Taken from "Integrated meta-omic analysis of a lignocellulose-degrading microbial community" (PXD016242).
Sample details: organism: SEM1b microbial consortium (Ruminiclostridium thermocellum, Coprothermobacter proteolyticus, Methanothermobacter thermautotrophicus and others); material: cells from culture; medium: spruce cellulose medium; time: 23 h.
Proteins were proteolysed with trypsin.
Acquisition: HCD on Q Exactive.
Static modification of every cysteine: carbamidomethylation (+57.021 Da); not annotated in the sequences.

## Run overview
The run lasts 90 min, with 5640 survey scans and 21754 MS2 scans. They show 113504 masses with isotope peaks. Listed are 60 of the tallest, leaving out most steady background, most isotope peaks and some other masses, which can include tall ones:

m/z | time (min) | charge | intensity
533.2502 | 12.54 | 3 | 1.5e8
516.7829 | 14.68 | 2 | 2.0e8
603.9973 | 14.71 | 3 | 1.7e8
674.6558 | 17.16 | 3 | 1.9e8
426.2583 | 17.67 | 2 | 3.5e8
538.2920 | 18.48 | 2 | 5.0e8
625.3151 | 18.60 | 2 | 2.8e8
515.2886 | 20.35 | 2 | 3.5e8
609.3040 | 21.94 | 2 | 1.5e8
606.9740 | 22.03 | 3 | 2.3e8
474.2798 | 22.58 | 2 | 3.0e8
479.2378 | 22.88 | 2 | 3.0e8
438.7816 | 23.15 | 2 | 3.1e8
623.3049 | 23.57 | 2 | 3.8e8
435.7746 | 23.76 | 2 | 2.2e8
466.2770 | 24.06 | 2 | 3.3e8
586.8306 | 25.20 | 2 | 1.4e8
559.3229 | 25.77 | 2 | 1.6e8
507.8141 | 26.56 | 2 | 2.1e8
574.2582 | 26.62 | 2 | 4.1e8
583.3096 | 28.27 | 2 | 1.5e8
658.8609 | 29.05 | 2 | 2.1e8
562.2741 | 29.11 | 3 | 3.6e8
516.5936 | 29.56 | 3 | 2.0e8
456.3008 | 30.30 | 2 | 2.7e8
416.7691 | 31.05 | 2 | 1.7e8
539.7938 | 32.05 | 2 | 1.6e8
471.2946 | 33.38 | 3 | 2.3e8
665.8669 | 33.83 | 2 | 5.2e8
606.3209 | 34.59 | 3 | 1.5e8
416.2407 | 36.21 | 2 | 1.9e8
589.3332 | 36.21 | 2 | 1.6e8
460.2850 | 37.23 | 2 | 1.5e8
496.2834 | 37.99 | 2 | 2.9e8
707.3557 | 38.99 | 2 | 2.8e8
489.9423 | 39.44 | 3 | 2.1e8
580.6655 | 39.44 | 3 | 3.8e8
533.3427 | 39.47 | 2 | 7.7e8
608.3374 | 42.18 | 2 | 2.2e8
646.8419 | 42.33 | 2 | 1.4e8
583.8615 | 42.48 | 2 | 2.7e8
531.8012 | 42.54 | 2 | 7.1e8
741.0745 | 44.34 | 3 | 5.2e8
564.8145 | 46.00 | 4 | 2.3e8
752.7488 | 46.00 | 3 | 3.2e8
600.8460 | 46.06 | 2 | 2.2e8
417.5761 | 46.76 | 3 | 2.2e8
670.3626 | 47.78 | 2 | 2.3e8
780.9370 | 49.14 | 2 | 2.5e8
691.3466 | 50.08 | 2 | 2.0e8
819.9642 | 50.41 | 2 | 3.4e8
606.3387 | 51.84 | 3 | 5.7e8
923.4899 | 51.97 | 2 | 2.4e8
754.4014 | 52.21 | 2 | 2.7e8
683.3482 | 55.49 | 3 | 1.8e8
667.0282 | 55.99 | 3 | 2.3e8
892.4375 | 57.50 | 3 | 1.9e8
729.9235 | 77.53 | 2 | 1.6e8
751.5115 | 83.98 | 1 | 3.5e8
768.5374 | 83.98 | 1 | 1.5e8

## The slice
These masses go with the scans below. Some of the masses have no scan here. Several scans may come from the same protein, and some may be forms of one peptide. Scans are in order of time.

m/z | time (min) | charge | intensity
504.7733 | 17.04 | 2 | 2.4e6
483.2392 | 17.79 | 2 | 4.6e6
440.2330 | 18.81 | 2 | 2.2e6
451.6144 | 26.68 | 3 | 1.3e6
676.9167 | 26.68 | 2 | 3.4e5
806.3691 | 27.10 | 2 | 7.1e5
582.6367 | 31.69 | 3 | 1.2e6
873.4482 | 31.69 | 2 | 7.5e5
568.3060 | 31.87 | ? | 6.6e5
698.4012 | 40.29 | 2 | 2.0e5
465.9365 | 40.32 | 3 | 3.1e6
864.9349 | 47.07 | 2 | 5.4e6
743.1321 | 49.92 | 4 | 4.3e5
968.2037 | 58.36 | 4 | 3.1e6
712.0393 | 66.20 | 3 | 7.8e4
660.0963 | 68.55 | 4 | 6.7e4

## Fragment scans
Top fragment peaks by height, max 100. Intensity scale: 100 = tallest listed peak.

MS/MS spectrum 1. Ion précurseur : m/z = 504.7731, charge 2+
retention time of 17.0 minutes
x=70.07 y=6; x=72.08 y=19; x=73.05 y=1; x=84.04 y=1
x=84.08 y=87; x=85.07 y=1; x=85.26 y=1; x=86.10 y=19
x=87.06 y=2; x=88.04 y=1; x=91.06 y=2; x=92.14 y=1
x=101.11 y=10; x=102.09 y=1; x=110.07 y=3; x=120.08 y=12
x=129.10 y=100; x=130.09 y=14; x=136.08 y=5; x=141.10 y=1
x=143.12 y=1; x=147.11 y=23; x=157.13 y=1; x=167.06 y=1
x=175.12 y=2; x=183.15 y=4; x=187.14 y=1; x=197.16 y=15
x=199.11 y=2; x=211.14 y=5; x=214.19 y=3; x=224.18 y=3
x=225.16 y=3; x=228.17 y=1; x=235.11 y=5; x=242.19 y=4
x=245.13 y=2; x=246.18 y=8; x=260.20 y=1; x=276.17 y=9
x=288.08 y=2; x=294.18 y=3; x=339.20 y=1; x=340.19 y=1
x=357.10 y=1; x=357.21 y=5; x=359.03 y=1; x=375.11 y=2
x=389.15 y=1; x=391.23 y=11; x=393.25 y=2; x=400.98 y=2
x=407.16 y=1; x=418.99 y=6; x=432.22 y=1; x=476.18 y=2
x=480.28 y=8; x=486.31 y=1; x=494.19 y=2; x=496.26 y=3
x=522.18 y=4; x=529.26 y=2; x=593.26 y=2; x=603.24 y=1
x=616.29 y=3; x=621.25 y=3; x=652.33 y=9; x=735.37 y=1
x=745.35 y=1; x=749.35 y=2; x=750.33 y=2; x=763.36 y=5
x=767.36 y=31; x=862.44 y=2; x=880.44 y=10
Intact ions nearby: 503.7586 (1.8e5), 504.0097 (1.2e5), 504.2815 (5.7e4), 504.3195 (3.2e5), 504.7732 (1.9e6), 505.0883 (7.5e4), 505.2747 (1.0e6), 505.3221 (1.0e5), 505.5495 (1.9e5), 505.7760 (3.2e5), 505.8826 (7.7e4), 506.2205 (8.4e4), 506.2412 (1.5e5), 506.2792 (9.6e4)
First choice: KIN(deam)GDSFVK
Est. probability: 99%
From: Thioredoxin reductase (Cthe_1946, A3DGT5, Acetivibrio thermocellus)
Assignments: 72.08 = imm. V | 84.08 = imm. K-NH3 | 86.10 = imm. L/I | 88.04 = imm. D | 101.11 = a_1 | 120.08 = imm. F | 129.10 = y_1-H2O | 130.09 = y_1-NH3 | 147.11 = y_1 | 199.11 = b_4-NH3++ | 214.19 = a_2 | 224.18 = b_2-H2O | 225.16 = b_2-NH3 | 228.17 = y_2-H2O | 242.19 = b_2 | 246.18 = y_2 | 288.08 = internal N(deam)GD | 339.20 = b_3-H2O | 340.19 = b_3-NH3 | 357.21 = b_3 | 375.11 = internal N(deam)GDS | 393.25 = y_3 | 407.16 = internal GDSF | 480.28 = y_4 | 496.26 = parent-NH3++ | 529.26 = b_5 | 616.29 = b_6 | 652.33 = y_6 | 735.37 = a_7 | 745.35 = b_7-H2O | 749.35 = y_7-H2O | 750.33 = y_7-NH3 | 763.36 = b_7 | 767.36 = y_7 | 862.44 = b_8 | 880.44 = y_8

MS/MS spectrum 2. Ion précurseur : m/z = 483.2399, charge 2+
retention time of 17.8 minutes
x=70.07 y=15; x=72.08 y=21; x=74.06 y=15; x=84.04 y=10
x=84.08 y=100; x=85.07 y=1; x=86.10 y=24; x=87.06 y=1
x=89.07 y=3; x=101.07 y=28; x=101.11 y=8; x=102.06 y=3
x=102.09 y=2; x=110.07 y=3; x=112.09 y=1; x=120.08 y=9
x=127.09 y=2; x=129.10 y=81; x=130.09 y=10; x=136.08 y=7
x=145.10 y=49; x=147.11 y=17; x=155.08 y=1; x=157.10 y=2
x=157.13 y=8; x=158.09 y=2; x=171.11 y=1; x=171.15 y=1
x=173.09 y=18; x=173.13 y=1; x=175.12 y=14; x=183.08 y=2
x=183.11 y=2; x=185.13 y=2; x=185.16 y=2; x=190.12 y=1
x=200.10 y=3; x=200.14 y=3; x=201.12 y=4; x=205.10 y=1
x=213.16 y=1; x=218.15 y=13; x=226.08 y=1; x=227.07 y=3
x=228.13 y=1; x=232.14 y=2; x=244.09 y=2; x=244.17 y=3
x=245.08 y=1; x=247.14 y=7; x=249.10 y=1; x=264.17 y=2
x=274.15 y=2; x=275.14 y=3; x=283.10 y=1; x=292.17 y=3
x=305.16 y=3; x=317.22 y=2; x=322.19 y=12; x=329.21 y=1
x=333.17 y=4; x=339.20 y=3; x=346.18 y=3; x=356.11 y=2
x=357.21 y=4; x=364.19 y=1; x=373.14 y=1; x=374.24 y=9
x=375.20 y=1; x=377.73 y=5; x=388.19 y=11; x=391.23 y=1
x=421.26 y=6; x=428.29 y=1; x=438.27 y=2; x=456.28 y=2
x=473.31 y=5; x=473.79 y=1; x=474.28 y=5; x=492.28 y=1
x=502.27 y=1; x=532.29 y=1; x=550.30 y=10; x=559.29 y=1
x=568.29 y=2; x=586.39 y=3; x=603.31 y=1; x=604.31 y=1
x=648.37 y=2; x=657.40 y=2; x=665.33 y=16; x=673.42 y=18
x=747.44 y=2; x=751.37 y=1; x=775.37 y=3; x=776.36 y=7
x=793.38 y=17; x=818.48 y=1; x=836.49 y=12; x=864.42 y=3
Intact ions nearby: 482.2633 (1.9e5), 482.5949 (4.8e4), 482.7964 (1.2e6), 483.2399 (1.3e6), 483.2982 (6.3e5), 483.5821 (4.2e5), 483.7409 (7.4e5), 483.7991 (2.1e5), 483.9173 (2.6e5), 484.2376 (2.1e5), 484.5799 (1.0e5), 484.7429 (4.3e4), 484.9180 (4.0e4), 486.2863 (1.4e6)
First choice: TAQDEVFR
Est. probability: 99%
From: Thioredoxin reductase (Cthe_1946, A3DGT5, Acetivibrio thermocellus)
Assignments: 72.08 = imm. V | 74.06 = a_1 | 84.04 = imm. E-H2O | 101.07 = imm. Q | 102.06 = imm. E | 112.09 = imm. R-NH3 | 120.08 = imm. F | 145.10 = a_2 | 155.08 = b_2-H2O | 158.09 = y_1-NH3 | 173.09 = b_2 | 175.12 = y_1 | 305.16 = y_2-NH3 | 322.19 = y_2 | 373.14 = internal QDE | 388.19 = y_6-H2O++ | 421.26 = y_3 | 532.29 = y_4-H2O | 550.30 = y_4 | 665.33 = y_5 | 775.37 = y_6-H2O | 776.36 = y_6-NH3 | 793.38 = y_6 | 864.42 = y_7
Probably co-isolated: KYSLVGVAK (2+, m/z 482.80): 147.11 = y_1 | 218.15 = y_2 | 292.17 = b_2 | 317.22 = y_3 | 374.24 = y_4 | 473.31 = y_5 | 492.28 = b_4 | 586.39 = y_6 | 648.37 = b_6 | 673.42 = y_7 | 747.44 = b_7 | 818.48 = b_8 | 836.49 = y_8

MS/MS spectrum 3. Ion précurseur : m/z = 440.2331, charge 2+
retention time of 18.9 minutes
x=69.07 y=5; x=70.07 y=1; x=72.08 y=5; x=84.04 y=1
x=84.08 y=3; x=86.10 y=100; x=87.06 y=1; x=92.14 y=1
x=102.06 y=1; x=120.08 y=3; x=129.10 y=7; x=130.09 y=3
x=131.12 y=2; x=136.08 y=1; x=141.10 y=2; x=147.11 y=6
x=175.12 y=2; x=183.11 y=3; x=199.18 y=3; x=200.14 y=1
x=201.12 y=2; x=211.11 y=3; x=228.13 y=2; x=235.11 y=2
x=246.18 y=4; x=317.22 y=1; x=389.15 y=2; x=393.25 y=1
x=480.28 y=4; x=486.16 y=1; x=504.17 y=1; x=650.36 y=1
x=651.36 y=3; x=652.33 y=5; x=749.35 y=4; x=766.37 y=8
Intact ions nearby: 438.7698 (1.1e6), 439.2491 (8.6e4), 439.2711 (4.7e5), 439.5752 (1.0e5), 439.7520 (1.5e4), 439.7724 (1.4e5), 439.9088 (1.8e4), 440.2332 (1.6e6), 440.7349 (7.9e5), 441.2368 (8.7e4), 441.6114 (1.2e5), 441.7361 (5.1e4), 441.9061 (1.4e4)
Relative to scan 1, the neutral mass is about 129.08 Da lighter. The peaks in common include that scan's y_1, y_2, y_3, y_4 and y_6. Moved by the same mass: scan 1's b_3 to 228.13 (b_2 here).
First choice: INGDSFVK
Est. probability: 99%
From: Thioredoxin reductase (Cthe_1946, A3DGT5, Acetivibrio thermocellus)
Assignments: 72.08 = imm. V | 84.08 = imm. K-NH3 | 86.10 = imm. L/I | 87.06 = imm. N | 120.08 = imm. F | 129.10 = y_1-H2O | 130.09 = y_1-NH3 | 147.11 = y_1 | 200.14 = a_2 | 211.11 = b_2-NH3 | 228.13 = b_2 | 235.11 = internal SF | 246.18 = y_2 | 393.25 = y_3 | 480.28 = y_4 | 652.33 = y_6 | 749.35 = y_7-NH3 | 766.37 = y_7

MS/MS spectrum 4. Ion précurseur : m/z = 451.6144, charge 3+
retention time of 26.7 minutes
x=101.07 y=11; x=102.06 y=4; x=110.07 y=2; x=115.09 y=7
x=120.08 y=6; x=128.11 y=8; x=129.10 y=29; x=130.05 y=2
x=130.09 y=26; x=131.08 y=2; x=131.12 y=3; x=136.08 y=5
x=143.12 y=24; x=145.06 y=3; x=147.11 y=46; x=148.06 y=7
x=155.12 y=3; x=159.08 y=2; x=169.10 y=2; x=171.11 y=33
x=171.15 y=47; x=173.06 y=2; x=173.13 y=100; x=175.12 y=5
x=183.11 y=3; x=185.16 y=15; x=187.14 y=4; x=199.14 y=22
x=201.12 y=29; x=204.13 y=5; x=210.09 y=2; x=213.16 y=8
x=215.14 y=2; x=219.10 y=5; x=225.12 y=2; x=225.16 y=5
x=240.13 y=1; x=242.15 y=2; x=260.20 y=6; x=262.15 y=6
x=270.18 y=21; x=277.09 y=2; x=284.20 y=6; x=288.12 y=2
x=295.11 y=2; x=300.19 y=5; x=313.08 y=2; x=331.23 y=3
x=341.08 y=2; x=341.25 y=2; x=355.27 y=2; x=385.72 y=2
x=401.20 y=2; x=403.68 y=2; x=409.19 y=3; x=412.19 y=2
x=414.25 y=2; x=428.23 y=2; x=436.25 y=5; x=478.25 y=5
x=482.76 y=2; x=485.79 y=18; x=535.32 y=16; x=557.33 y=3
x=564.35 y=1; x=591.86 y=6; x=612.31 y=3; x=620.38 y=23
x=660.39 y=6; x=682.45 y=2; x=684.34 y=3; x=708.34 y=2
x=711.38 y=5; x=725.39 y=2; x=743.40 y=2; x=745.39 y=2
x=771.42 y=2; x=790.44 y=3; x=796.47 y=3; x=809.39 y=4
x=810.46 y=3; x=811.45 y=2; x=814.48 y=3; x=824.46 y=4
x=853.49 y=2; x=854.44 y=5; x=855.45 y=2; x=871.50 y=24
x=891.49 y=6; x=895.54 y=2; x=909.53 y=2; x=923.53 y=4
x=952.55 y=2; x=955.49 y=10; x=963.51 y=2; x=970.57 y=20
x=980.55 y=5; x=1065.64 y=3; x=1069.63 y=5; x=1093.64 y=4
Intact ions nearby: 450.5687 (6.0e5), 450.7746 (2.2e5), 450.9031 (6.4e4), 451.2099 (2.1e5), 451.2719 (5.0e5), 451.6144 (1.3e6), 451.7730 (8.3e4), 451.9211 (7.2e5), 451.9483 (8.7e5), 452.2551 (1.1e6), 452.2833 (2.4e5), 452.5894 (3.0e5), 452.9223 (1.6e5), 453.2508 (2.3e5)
First choice: IGLVVGTRPEAIK
Est. probability: 99%
From: UDP-N-acetylglucosamine 2-epimerase (non-hydrolyzing) (COPRO5265_0718, B5Y8G9, Coprothermobacter proteolyticus)
Assignments: 102.06 = imm. E | 129.10 = y_1-H2O | 130.09 = y_1-NH3 | 143.12 = a_2 | 147.11 = y_1 | 171.11 = b_2 | 260.20 = y_2 | 270.18 = internal GLV | 284.20 = b_3 | 331.23 = y_3 | 414.25 = internal VGTR | 436.25 = y_8++ | 485.79 = y_9++ | 535.32 = y_10++ | 557.33 = y_5 | 591.86 = y_11++ | 620.38 = y_12++ | 796.47 = y_7-H2O | 814.48 = y_7 | 853.49 = y_8-H2O | 871.50 = y_8 | 952.55 = y_9-H2O | 970.57 = y_9 | 1065.64 = a_11 | 1069.63 = y_10 | 1093.64 = b_11

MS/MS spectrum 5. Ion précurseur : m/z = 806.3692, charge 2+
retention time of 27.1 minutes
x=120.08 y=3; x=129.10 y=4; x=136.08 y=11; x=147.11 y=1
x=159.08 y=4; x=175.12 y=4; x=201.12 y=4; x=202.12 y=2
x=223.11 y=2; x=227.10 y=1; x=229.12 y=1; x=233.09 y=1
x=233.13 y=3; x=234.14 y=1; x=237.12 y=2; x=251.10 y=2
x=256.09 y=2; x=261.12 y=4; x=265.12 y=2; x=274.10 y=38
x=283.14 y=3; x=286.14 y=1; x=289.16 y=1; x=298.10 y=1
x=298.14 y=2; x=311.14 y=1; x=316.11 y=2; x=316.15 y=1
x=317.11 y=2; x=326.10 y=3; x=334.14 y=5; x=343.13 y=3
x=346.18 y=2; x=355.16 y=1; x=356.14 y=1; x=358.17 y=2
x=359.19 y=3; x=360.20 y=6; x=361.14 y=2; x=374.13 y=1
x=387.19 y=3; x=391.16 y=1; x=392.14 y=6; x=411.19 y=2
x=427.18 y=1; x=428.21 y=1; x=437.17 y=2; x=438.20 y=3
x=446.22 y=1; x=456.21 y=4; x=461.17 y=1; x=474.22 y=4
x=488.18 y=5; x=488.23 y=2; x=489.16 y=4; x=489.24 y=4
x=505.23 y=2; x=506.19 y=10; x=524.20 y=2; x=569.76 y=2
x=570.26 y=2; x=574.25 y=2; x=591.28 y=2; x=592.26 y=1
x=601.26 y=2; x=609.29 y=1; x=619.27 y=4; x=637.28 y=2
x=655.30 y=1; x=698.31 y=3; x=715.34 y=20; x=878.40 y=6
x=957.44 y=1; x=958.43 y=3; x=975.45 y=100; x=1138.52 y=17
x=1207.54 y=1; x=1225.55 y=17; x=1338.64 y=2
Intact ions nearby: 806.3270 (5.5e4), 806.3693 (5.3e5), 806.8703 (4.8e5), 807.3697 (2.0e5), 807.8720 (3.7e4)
First choice: TGDLSYPYPEEANR
Est. probability: 99%
From: UDP-N-acetylglucosamine 2-epimerase (non-hydrolyzing) (COPRO5265_0718, B5Y8G9, Coprothermobacter proteolyticus)
Assignments: 136.08 = imm. Y | 159.08 = b_2 | 175.12 = y_1 | 201.12 = internal LS | 223.11 = internal SY-CO | 227.10 = internal PE | 229.12 = internal DL | 233.09 = internal SY-H2O | 233.13 = internal YP-CO | 251.10 = internal SY | 256.09 = b_3-H2O | 261.12 = internal YP | 274.10 = b_3 | 286.14 = internal GDL | 289.16 = y_2 | 298.14 = internal DLS-H2O | 316.15 = internal DLS | 356.14 = internal PEE | 359.19 = a_4 | 360.20 = y_3 | 387.19 = b_4 | 427.18 = internal PEEA | 446.22 = a_5 | 456.21 = b_5-H2O | 474.22 = b_5 | 488.23 = y_8++ | 489.24 = y_4 | 569.76 = y_9++ | 570.26 = y_9++ isotope | 601.26 = y_5-NH3 | 609.29 = a_6 | 619.27 = b_6-H2O | 637.28 = b_6 | 698.31 = y_6-NH3 | 715.34 = y_6 | 878.40 = y_7 | 957.44 = y_8-H2O | 958.43 = y_8-NH3 | 975.45 = y_8 | 1138.52 = y_9 | 1207.54 = y_10-H2O | 1225.55 = y_10 | 1338.64 = y_11

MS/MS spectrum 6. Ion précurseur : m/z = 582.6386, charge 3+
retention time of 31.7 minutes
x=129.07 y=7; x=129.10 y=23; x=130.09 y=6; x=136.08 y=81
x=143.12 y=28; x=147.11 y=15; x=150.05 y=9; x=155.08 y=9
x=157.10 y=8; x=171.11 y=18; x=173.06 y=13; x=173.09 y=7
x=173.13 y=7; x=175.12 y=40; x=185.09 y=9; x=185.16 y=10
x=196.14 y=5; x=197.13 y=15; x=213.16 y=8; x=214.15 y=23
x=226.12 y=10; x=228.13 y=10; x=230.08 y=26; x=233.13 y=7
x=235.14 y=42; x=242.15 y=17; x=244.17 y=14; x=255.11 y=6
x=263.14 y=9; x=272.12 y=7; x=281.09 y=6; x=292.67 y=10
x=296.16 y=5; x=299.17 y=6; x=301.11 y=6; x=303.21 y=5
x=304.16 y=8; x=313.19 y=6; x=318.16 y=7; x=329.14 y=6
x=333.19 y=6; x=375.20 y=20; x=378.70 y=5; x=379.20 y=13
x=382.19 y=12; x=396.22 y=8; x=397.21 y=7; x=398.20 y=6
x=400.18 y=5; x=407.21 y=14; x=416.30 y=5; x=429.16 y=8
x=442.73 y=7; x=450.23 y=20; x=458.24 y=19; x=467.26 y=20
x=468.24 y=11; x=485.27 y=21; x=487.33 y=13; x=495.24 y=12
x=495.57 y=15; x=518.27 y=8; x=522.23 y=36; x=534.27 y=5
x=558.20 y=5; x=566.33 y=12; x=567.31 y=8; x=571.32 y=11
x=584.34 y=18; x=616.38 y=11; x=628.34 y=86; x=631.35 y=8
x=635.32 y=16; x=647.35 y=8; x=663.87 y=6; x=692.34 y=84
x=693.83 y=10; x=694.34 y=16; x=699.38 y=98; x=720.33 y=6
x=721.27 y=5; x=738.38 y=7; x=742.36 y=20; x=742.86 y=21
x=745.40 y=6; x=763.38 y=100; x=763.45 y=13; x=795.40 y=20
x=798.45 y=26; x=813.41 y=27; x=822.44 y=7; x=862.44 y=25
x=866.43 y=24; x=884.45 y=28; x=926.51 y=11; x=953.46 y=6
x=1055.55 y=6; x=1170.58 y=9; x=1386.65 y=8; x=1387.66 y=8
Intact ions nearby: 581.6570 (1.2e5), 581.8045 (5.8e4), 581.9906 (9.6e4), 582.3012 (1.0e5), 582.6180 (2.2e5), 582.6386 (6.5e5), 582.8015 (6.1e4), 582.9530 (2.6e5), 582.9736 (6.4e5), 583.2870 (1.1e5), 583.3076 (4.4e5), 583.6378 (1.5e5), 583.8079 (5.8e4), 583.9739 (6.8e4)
First choice: QIATAVGDGAVAGIM(ox)AER
Est. probability: 90%
From: Thioredoxin reductase (Cthe_1946, A3DGT5, Acetivibrio thermocellus)
Assignments: 175.12 = y_1 | 214.15 = a_2 | 228.13 = internal AVG | 230.08 = internal GDG | 242.15 = b_2 | 272.12 = internal VGD | 296.16 = b_3-NH3 | 299.17 = internal GAVA | 301.11 = internal GDGA | 304.16 = y_2 | 313.19 = b_3 | 318.16 = y_5++ | 329.14 = internal VGDG | 375.20 = y_3 | 382.19 = y_7++ | 396.22 = b_4-H2O | 397.21 = b_4-NH3 | 458.24 = y_9-H2O++ | 467.26 = b_5-H2O | 468.24 = b_5-NH3 | 485.27 = b_5 | 522.23 = y_4 | 566.33 = b_6-H2O | 567.31 = b_6-NH3 | 571.32 = y_5-CH4SO | 584.34 = b_6 | 628.34 = y_6-CH4SO | 635.32 = y_5 | 692.34 = y_6 | 699.38 = y_7-CH4SO | 738.38 = b_8-H2O | 763.38 = y_7 | 795.40 = b_9-H2O | 798.45 = y_8-CH4SO | 813.41 = b_9 | 862.44 = y_8 | 866.43 = b_10-H2O | 884.45 = b_10 | 926.51 = y_10-CH4SO

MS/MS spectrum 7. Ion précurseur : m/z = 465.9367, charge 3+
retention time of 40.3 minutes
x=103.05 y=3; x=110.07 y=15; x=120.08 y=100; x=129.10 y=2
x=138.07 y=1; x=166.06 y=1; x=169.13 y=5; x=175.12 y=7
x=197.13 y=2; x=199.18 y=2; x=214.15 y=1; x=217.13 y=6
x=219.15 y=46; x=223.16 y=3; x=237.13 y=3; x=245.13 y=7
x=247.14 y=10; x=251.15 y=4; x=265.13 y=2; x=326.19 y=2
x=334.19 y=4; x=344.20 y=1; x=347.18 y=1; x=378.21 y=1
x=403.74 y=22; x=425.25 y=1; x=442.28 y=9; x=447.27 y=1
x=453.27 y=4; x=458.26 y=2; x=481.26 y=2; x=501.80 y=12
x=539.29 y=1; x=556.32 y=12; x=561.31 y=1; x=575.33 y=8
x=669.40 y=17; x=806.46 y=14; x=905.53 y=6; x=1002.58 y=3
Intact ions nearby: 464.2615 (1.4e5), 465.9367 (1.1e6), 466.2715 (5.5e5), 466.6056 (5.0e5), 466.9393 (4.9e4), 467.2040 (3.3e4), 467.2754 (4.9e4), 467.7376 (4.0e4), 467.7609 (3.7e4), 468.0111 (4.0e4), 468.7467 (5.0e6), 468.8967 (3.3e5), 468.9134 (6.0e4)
First choice: FVFPVHLNPAVR
Est. probability: 99%
From: UDP-N-acetylglucosamine 2-epimerase (non-hydrolyzing) (COPRO5265_0718, B5Y8G9, Coprothermobacter proteolyticus)
Assignments: 110.07 = imm. H | 120.08 = imm. F | 169.13 = internal PV-CO | 175.12 = y_1 | 197.13 = internal PV | 217.13 = internal FP-CO | 219.15 = a_2 | 223.16 = internal HL-CO | 237.13 = internal VH | 245.13 = internal FP | 247.14 = b_2 | 251.15 = internal HL | 334.19 = internal PVH | 344.20 = internal VFP | 403.74 = y_7++ | 425.25 = y_4-NH3 | 442.28 = y_4 | 447.27 = internal PVHL | 453.27 = y_8++ | 481.26 = internal FPVH | 501.80 = y_9++ | 539.29 = y_5-NH3 | 556.32 = y_5 | 561.31 = internal PVHLN | 575.33 = y_10++ | 669.40 = y_6 | 806.46 = y_7 | 905.53 = y_8 | 1002.58 = y_9

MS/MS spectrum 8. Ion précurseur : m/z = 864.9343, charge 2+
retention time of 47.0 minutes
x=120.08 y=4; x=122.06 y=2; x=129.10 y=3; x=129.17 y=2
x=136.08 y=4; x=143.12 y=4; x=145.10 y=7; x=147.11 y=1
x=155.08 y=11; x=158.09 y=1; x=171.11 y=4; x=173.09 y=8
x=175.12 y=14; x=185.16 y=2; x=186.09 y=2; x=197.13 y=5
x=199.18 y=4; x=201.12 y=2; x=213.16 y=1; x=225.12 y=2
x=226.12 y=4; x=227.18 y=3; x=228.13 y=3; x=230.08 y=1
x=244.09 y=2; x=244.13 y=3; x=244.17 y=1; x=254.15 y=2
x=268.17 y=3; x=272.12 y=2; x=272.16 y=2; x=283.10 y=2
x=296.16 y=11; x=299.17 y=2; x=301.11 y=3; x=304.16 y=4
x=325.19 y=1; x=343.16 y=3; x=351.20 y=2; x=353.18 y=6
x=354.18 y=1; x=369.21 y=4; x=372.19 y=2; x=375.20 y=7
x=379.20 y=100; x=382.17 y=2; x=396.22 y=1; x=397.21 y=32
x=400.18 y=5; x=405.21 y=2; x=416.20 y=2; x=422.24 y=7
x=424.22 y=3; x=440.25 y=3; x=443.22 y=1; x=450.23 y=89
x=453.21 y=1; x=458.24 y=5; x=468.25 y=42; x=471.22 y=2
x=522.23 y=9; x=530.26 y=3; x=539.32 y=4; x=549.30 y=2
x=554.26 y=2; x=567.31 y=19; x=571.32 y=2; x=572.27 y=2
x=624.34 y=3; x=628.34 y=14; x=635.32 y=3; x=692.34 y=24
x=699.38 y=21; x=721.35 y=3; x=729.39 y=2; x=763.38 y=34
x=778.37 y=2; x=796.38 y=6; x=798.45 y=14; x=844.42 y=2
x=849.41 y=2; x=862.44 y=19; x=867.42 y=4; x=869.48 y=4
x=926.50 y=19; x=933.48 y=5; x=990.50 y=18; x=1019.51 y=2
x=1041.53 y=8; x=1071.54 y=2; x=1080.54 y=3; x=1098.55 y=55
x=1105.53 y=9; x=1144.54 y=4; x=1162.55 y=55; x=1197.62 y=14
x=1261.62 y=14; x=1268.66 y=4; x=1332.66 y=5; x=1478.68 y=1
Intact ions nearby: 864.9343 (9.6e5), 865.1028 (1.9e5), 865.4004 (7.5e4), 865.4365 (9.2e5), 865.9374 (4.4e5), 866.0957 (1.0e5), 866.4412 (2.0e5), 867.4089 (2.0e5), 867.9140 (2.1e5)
Compared with scan 6, the neutral mass is about 17.04 Da lighter. Recurring here: that scan's y_1, y_2, y_3, y_4, y_5, y_6, y_7 and y_8. Shifted by that mass: scan 6's b_6 to 567.31, b_9 to 796.38, b_10 to 867.42.
First choice: (pyro)-QIATAVGDGAVAGIM(ox)AER
Est. probability: 99%
From: Thioredoxin reductase (Cthe_1946, A3DGT5, Acetivibrio thermocellus)
Assignments: 143.12 = internal AV-CO | 145.10 = internal AT-CO | 155.08 = internal AT-H2O | 158.09 = y_1-NH3 | 171.11 = internal AV | 173.09 = internal AT | 175.12 = y_1 | 197.13 = a_2 | 225.12 = b_2 | 226.12 = internal ATA-H2O | 228.13 = internal AVG | 230.08 = internal GDG | 244.09 = internal DGA | 244.13 = internal ATA | 254.15 = internal TAV-H2O | 268.17 = a_3 | 272.12 = internal VGD | 272.16 = internal TAV | 296.16 = b_3 | 299.17 = internal GAVA | 301.11 = internal GDGA | 304.16 = y_2 | 343.16 = internal AVGD | 369.21 = a_4 | 375.20 = y_3 | 379.20 = b_4-H2O | 397.21 = b_4 | 440.25 = a_5 | 450.23 = b_5-H2O | 458.24 = y_9-H2O++ | 468.25 = b_5 | 522.23 = y_4 | 539.32 = a_6 | 549.30 = b_6-H2O | 567.31 = b_6 | 571.32 = y_5-CH4SO | 624.34 = b_7 | 628.34 = y_6-CH4SO | 635.32 = y_5 | 692.34 = y_6 | 699.38 = y_7-CH4SO | 721.35 = b_8-H2O | 763.38 = y_7 | 778.37 = b_9-H2O | 796.38 = b_9 | 798.45 = y_8-CH4SO | 849.41 = b_10-H2O | 862.44 = y_8 | 867.42 = b_10 | 869.48 = y_9-CH4SO | 926.50 = y_10-CH4SO | 933.48 = y_9 | 990.50 = y_10 | 1019.51 = b_12-H2O | 1041.53 = y_11-CH4SO | 1098.55 = y_12-CH4SO | 1105.53 = y_11 | 1144.54 = y_12-H2O | 1162.55 = y_12 | 1197.62 = y_13-CH4SO | 1261.62 = y_13 | 1268.66 = y_14-CH4SO | 1332.66 = y_14

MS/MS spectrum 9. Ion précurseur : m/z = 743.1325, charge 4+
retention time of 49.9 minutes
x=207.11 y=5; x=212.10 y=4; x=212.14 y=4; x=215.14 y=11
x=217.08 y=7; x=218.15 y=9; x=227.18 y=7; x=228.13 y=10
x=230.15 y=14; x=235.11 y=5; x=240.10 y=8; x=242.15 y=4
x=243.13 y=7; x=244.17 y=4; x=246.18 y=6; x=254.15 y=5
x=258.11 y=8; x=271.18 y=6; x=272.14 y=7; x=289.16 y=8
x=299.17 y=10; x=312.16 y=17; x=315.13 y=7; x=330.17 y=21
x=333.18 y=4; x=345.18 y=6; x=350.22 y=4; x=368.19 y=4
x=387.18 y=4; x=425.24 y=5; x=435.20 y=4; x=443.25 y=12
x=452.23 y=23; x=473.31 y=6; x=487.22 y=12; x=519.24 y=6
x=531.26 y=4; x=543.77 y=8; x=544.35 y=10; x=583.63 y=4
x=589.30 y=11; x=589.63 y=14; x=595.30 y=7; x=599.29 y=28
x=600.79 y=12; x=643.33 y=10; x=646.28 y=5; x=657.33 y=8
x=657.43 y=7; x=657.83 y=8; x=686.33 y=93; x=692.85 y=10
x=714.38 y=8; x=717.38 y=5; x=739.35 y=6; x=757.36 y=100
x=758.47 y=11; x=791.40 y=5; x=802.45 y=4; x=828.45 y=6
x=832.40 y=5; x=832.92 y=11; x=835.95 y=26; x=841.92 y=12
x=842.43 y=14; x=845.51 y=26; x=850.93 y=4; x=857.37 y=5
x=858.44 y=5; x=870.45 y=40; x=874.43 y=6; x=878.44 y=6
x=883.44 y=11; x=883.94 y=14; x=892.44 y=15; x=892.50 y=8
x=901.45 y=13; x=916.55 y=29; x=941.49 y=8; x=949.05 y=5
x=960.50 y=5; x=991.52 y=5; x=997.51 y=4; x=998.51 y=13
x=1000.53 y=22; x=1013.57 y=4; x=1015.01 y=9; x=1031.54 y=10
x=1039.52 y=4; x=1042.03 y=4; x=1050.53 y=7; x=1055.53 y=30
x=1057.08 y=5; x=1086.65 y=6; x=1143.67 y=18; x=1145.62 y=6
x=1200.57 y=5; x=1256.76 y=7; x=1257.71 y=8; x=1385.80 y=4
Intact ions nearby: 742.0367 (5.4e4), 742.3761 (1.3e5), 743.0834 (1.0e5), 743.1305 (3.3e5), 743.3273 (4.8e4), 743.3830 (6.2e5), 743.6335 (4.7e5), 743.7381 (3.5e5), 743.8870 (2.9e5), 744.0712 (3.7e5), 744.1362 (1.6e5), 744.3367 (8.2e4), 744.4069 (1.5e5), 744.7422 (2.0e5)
First choice: EQKYDLVLVHGDTTTTLGGALASFYNR
Est. probability: 90%
From: UDP-N-acetylglucosamine 2-epimerase (non-hydrolyzing) (COPRO5265_0718, B5Y8G9, Coprothermobacter proteolyticus)
Assignments: 207.11 = internal SF-CO | 215.14 = internal TL | 217.08 = internal DT | 228.13 = internal LGG | 235.11 = internal SF | 240.10 = b_2-H2O | 242.15 = internal GAL | 258.11 = b_2 | 272.14 = y_2-NH3 | 289.16 = y_2 | 299.17 = internal LGGA | 350.22 = internal LVH | 368.19 = b_3-H2O | 435.20 = y_3-NH3 | 452.23 = y_3 | 531.26 = b_4-H2O | 599.29 = y_4 | 646.28 = b_5-H2O | 686.33 = y_5 | 739.35 = y_6-H2O | 757.36 = y_6 | 791.40 = b_14-H2O++ | 841.92 = b_15-H2O++ | 842.43 = b_15-H2O++ isotope | 850.93 = b_15++ | 858.44 = b_7-H2O | 870.45 = y_7 | 892.44 = b_16-H2O++ | 901.45 = b_16++ | 941.49 = y_8 | 998.51 = y_9 | 1015.01 = b_19++ | 1050.53 = b_20++ | 1055.53 = y_10
Probably co-isolated: LSELLGQEVILAKDVVGEDAK (3+, m/z 742.75): 218.15 = y_2 | 330.17 = b_3 | 333.18 = y_3 | 443.25 = b_4 | 519.24 = y_5 | 717.38 = y_7 | 832.40 = y_8 | 960.50 = y_9 | 1031.54 = y_10 | 1257.71 = y_12

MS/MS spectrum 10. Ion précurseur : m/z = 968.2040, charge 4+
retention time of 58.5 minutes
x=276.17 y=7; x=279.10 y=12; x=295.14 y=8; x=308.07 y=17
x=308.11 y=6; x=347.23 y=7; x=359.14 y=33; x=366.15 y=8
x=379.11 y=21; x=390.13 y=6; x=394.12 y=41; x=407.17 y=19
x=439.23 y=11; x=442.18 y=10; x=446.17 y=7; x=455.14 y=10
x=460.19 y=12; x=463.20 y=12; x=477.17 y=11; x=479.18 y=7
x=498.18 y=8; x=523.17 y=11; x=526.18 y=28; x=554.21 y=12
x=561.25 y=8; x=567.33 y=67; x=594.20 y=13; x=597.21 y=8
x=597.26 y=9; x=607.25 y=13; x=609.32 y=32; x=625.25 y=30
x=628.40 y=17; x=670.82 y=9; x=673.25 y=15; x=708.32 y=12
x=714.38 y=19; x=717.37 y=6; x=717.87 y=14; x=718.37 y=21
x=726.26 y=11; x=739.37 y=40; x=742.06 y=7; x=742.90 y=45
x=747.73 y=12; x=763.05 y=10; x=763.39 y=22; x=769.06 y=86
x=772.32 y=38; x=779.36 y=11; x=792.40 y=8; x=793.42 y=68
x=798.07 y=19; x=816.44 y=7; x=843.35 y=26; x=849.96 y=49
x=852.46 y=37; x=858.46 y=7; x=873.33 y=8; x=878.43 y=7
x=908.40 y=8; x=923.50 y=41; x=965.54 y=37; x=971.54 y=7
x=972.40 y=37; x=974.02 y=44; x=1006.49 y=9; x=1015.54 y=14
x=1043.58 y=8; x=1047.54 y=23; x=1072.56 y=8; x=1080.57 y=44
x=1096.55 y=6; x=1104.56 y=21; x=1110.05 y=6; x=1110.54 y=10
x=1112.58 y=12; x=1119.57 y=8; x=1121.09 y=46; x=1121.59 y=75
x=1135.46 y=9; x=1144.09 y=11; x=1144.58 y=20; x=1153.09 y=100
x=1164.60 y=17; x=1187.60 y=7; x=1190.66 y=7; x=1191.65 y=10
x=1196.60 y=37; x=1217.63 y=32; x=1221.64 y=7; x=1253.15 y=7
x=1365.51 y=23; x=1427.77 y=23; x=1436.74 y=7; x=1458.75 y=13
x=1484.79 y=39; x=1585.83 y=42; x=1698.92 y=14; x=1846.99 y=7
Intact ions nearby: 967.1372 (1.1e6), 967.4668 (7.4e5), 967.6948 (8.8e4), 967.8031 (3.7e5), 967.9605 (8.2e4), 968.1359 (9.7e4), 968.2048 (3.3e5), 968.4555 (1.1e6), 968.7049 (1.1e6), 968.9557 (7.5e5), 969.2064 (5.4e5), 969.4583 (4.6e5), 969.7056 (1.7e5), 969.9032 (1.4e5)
First choice: unassigned

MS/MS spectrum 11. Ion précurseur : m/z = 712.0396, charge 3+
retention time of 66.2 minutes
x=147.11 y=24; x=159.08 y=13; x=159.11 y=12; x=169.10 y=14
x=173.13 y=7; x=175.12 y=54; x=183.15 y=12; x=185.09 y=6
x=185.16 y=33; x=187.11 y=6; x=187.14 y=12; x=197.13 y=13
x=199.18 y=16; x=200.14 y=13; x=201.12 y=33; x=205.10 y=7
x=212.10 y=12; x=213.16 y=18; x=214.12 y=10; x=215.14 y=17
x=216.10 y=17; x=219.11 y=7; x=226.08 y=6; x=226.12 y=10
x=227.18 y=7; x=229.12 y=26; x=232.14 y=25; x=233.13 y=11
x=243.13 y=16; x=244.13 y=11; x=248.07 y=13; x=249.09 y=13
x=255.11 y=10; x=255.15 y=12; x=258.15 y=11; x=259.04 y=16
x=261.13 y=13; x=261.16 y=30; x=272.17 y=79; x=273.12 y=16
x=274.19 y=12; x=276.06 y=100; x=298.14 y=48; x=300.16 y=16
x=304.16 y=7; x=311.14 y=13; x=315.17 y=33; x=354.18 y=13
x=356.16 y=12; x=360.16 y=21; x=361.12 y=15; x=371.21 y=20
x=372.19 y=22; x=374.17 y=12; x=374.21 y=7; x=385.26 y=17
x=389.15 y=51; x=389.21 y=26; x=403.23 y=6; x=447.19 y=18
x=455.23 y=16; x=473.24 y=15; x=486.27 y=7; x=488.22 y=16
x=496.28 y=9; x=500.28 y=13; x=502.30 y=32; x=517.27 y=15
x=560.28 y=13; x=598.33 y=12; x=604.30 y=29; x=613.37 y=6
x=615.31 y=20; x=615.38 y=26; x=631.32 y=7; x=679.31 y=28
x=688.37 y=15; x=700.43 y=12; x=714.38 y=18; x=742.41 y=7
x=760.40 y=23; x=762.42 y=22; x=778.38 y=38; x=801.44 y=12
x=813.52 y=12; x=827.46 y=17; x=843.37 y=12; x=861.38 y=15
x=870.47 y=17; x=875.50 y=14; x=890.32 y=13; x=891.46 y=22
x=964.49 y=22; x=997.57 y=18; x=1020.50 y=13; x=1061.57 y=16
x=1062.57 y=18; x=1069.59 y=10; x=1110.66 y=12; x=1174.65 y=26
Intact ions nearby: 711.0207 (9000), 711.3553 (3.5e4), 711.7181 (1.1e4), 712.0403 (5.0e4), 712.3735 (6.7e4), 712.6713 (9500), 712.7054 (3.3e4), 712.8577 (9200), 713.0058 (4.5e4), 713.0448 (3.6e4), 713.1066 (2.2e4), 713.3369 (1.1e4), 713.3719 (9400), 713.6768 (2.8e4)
First choice: DCLVTGNTVIDALM(ox)IIQNK
Est. probability: 99%
From: UDP-N-acetylglucosamine 2-epimerase (non-hydrolyzing) (COPRO5265_0718, B5Y8G9, Coprothermobacter proteolyticus)
Assignments: 147.11 = y_1 | 244.13 = y_2-NH3 | 248.07 = a_2 | 255.11 = internal TGN-H2O | 258.15 = internal VTG | 261.16 = y_2 | 273.12 = internal TGN | 276.06 = b_2 | 300.16 = internal IDA | 315.17 = internal NTV | 371.21 = y_3-H2O | 372.19 = y_3-NH3 | 374.17 = internal TGNT | 374.21 = internal LM(ox)I | 389.15 = b_3 | 389.21 = y_3 | 447.19 = internal DALM(ox) | 488.22 = b_4 | 502.30 = y_4 | 615.38 = y_5 | 762.42 = y_6 | 843.37 = b_8-H2O | 861.38 = b_8 | 875.50 = y_7 | 997.57 = y_9-CH4SO | 1061.57 = y_9 | 1062.57 = y_9 isotope | 1110.66 = y_10-CH4SO | 1174.65 = y_10

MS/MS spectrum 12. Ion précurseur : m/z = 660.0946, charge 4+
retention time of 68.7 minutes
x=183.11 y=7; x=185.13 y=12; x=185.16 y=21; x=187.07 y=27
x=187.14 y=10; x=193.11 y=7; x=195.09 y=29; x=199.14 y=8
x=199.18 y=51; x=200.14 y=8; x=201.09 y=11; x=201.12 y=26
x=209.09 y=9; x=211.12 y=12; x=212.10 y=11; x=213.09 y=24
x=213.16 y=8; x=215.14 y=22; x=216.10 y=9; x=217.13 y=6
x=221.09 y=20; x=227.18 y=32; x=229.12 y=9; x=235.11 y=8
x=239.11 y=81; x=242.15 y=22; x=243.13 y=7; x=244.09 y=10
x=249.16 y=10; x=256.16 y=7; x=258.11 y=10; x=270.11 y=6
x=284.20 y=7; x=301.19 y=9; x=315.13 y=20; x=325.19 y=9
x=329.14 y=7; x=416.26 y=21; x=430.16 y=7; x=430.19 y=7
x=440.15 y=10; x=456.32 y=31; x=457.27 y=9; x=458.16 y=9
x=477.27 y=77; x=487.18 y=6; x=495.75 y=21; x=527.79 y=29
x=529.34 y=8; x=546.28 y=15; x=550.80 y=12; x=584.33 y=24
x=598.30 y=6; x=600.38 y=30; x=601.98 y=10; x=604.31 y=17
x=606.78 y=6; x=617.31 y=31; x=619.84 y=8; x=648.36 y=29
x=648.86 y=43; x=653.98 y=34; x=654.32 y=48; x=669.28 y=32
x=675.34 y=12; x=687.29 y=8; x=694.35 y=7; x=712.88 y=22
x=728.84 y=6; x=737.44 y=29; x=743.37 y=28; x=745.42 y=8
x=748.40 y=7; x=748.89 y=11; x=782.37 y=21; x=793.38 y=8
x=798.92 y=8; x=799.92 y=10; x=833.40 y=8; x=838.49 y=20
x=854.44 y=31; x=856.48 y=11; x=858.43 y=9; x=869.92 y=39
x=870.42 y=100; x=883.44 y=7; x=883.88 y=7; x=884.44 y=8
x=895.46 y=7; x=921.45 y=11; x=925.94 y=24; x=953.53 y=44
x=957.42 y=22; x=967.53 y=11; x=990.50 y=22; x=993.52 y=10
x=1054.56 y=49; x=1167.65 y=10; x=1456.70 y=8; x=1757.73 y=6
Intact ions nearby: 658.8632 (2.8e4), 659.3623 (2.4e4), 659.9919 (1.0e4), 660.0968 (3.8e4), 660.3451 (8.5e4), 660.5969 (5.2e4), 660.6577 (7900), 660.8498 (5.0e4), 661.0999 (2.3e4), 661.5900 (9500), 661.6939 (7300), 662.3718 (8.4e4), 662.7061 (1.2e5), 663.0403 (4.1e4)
First choice: no peptide assigned

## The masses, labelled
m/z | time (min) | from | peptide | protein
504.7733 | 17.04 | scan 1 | KIN(deam)GDSFVK | Thioredoxin reductase (A3DGT5)
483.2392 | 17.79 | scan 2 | TAQDEVFR | Thioredoxin reductase (A3DGT5)
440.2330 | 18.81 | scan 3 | INGDSFVK | Thioredoxin reductase (A3DGT5)
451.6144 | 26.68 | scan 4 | IGLVVGTRPEAIK | UDP-N-acetylglucosamine 2-epimerase (non-hydrolyzing) (B5Y8G9)
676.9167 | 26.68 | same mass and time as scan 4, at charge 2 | IGLVVGTRPEAIK | UDP-N-acetylglucosamine 2-epimerase (non-hydrolyzing) (B5Y8G9)
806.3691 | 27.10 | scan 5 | TGDLSYPYPEEANR | UDP-N-acetylglucosamine 2-epimerase (non-hydrolyzing) (B5Y8G9)
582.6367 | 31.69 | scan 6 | QIATAVGDGAVAGIM(ox)AER | Thioredoxin reductase (A3DGT5)
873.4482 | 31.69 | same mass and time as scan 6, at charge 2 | QIATAVGDGAVAGIM(ox)AER | Thioredoxin reductase (A3DGT5)
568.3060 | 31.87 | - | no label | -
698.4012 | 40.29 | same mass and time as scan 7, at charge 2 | FVFPVHLNPAVR | UDP-N-acetylglucosamine 2-epimerase (non-hydrolyzing) (B5Y8G9)
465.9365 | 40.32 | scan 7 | FVFPVHLNPAVR | UDP-N-acetylglucosamine 2-epimerase (non-hydrolyzing) (B5Y8G9)
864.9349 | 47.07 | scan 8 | (pyro)-QIATAVGDGAVAGIM(ox)AER | Thioredoxin reductase (A3DGT5)
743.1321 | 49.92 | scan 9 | EQKYDLVLVHGDTTTTLGGALASFYNR | UDP-N-acetylglucosamine 2-epimerase (non-hydrolyzing) (B5Y8G9)
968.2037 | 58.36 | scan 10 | no label | -
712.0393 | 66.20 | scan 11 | DCLVTGNTVIDALM(ox)IIQNK | UDP-N-acetylglucosamine 2-epimerase (non-hydrolyzing) (B5Y8G9)
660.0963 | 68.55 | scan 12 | no label | -

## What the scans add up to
- Scans 1, 2, 3, 6 and 8: 4 peptides of Thioredoxin reductase (Cthe_1946, A3DGT5, Acetivibrio thermocellus). These scans cover residues 303-310, 324-332 and 403-420 of its 427 residues.
- Scans 4, 5, 7, 9 and 11: 5 peptides of UDP-N-acetylglucosamine 2-epimerase (non-hydrolyzing) (COPRO5265_0718, B5Y8G9, Coprothermobacter proteolyticus). These scans cover residues 8-20, 87-113, 125-138, 168-186 and 231-242 of its 376 residues.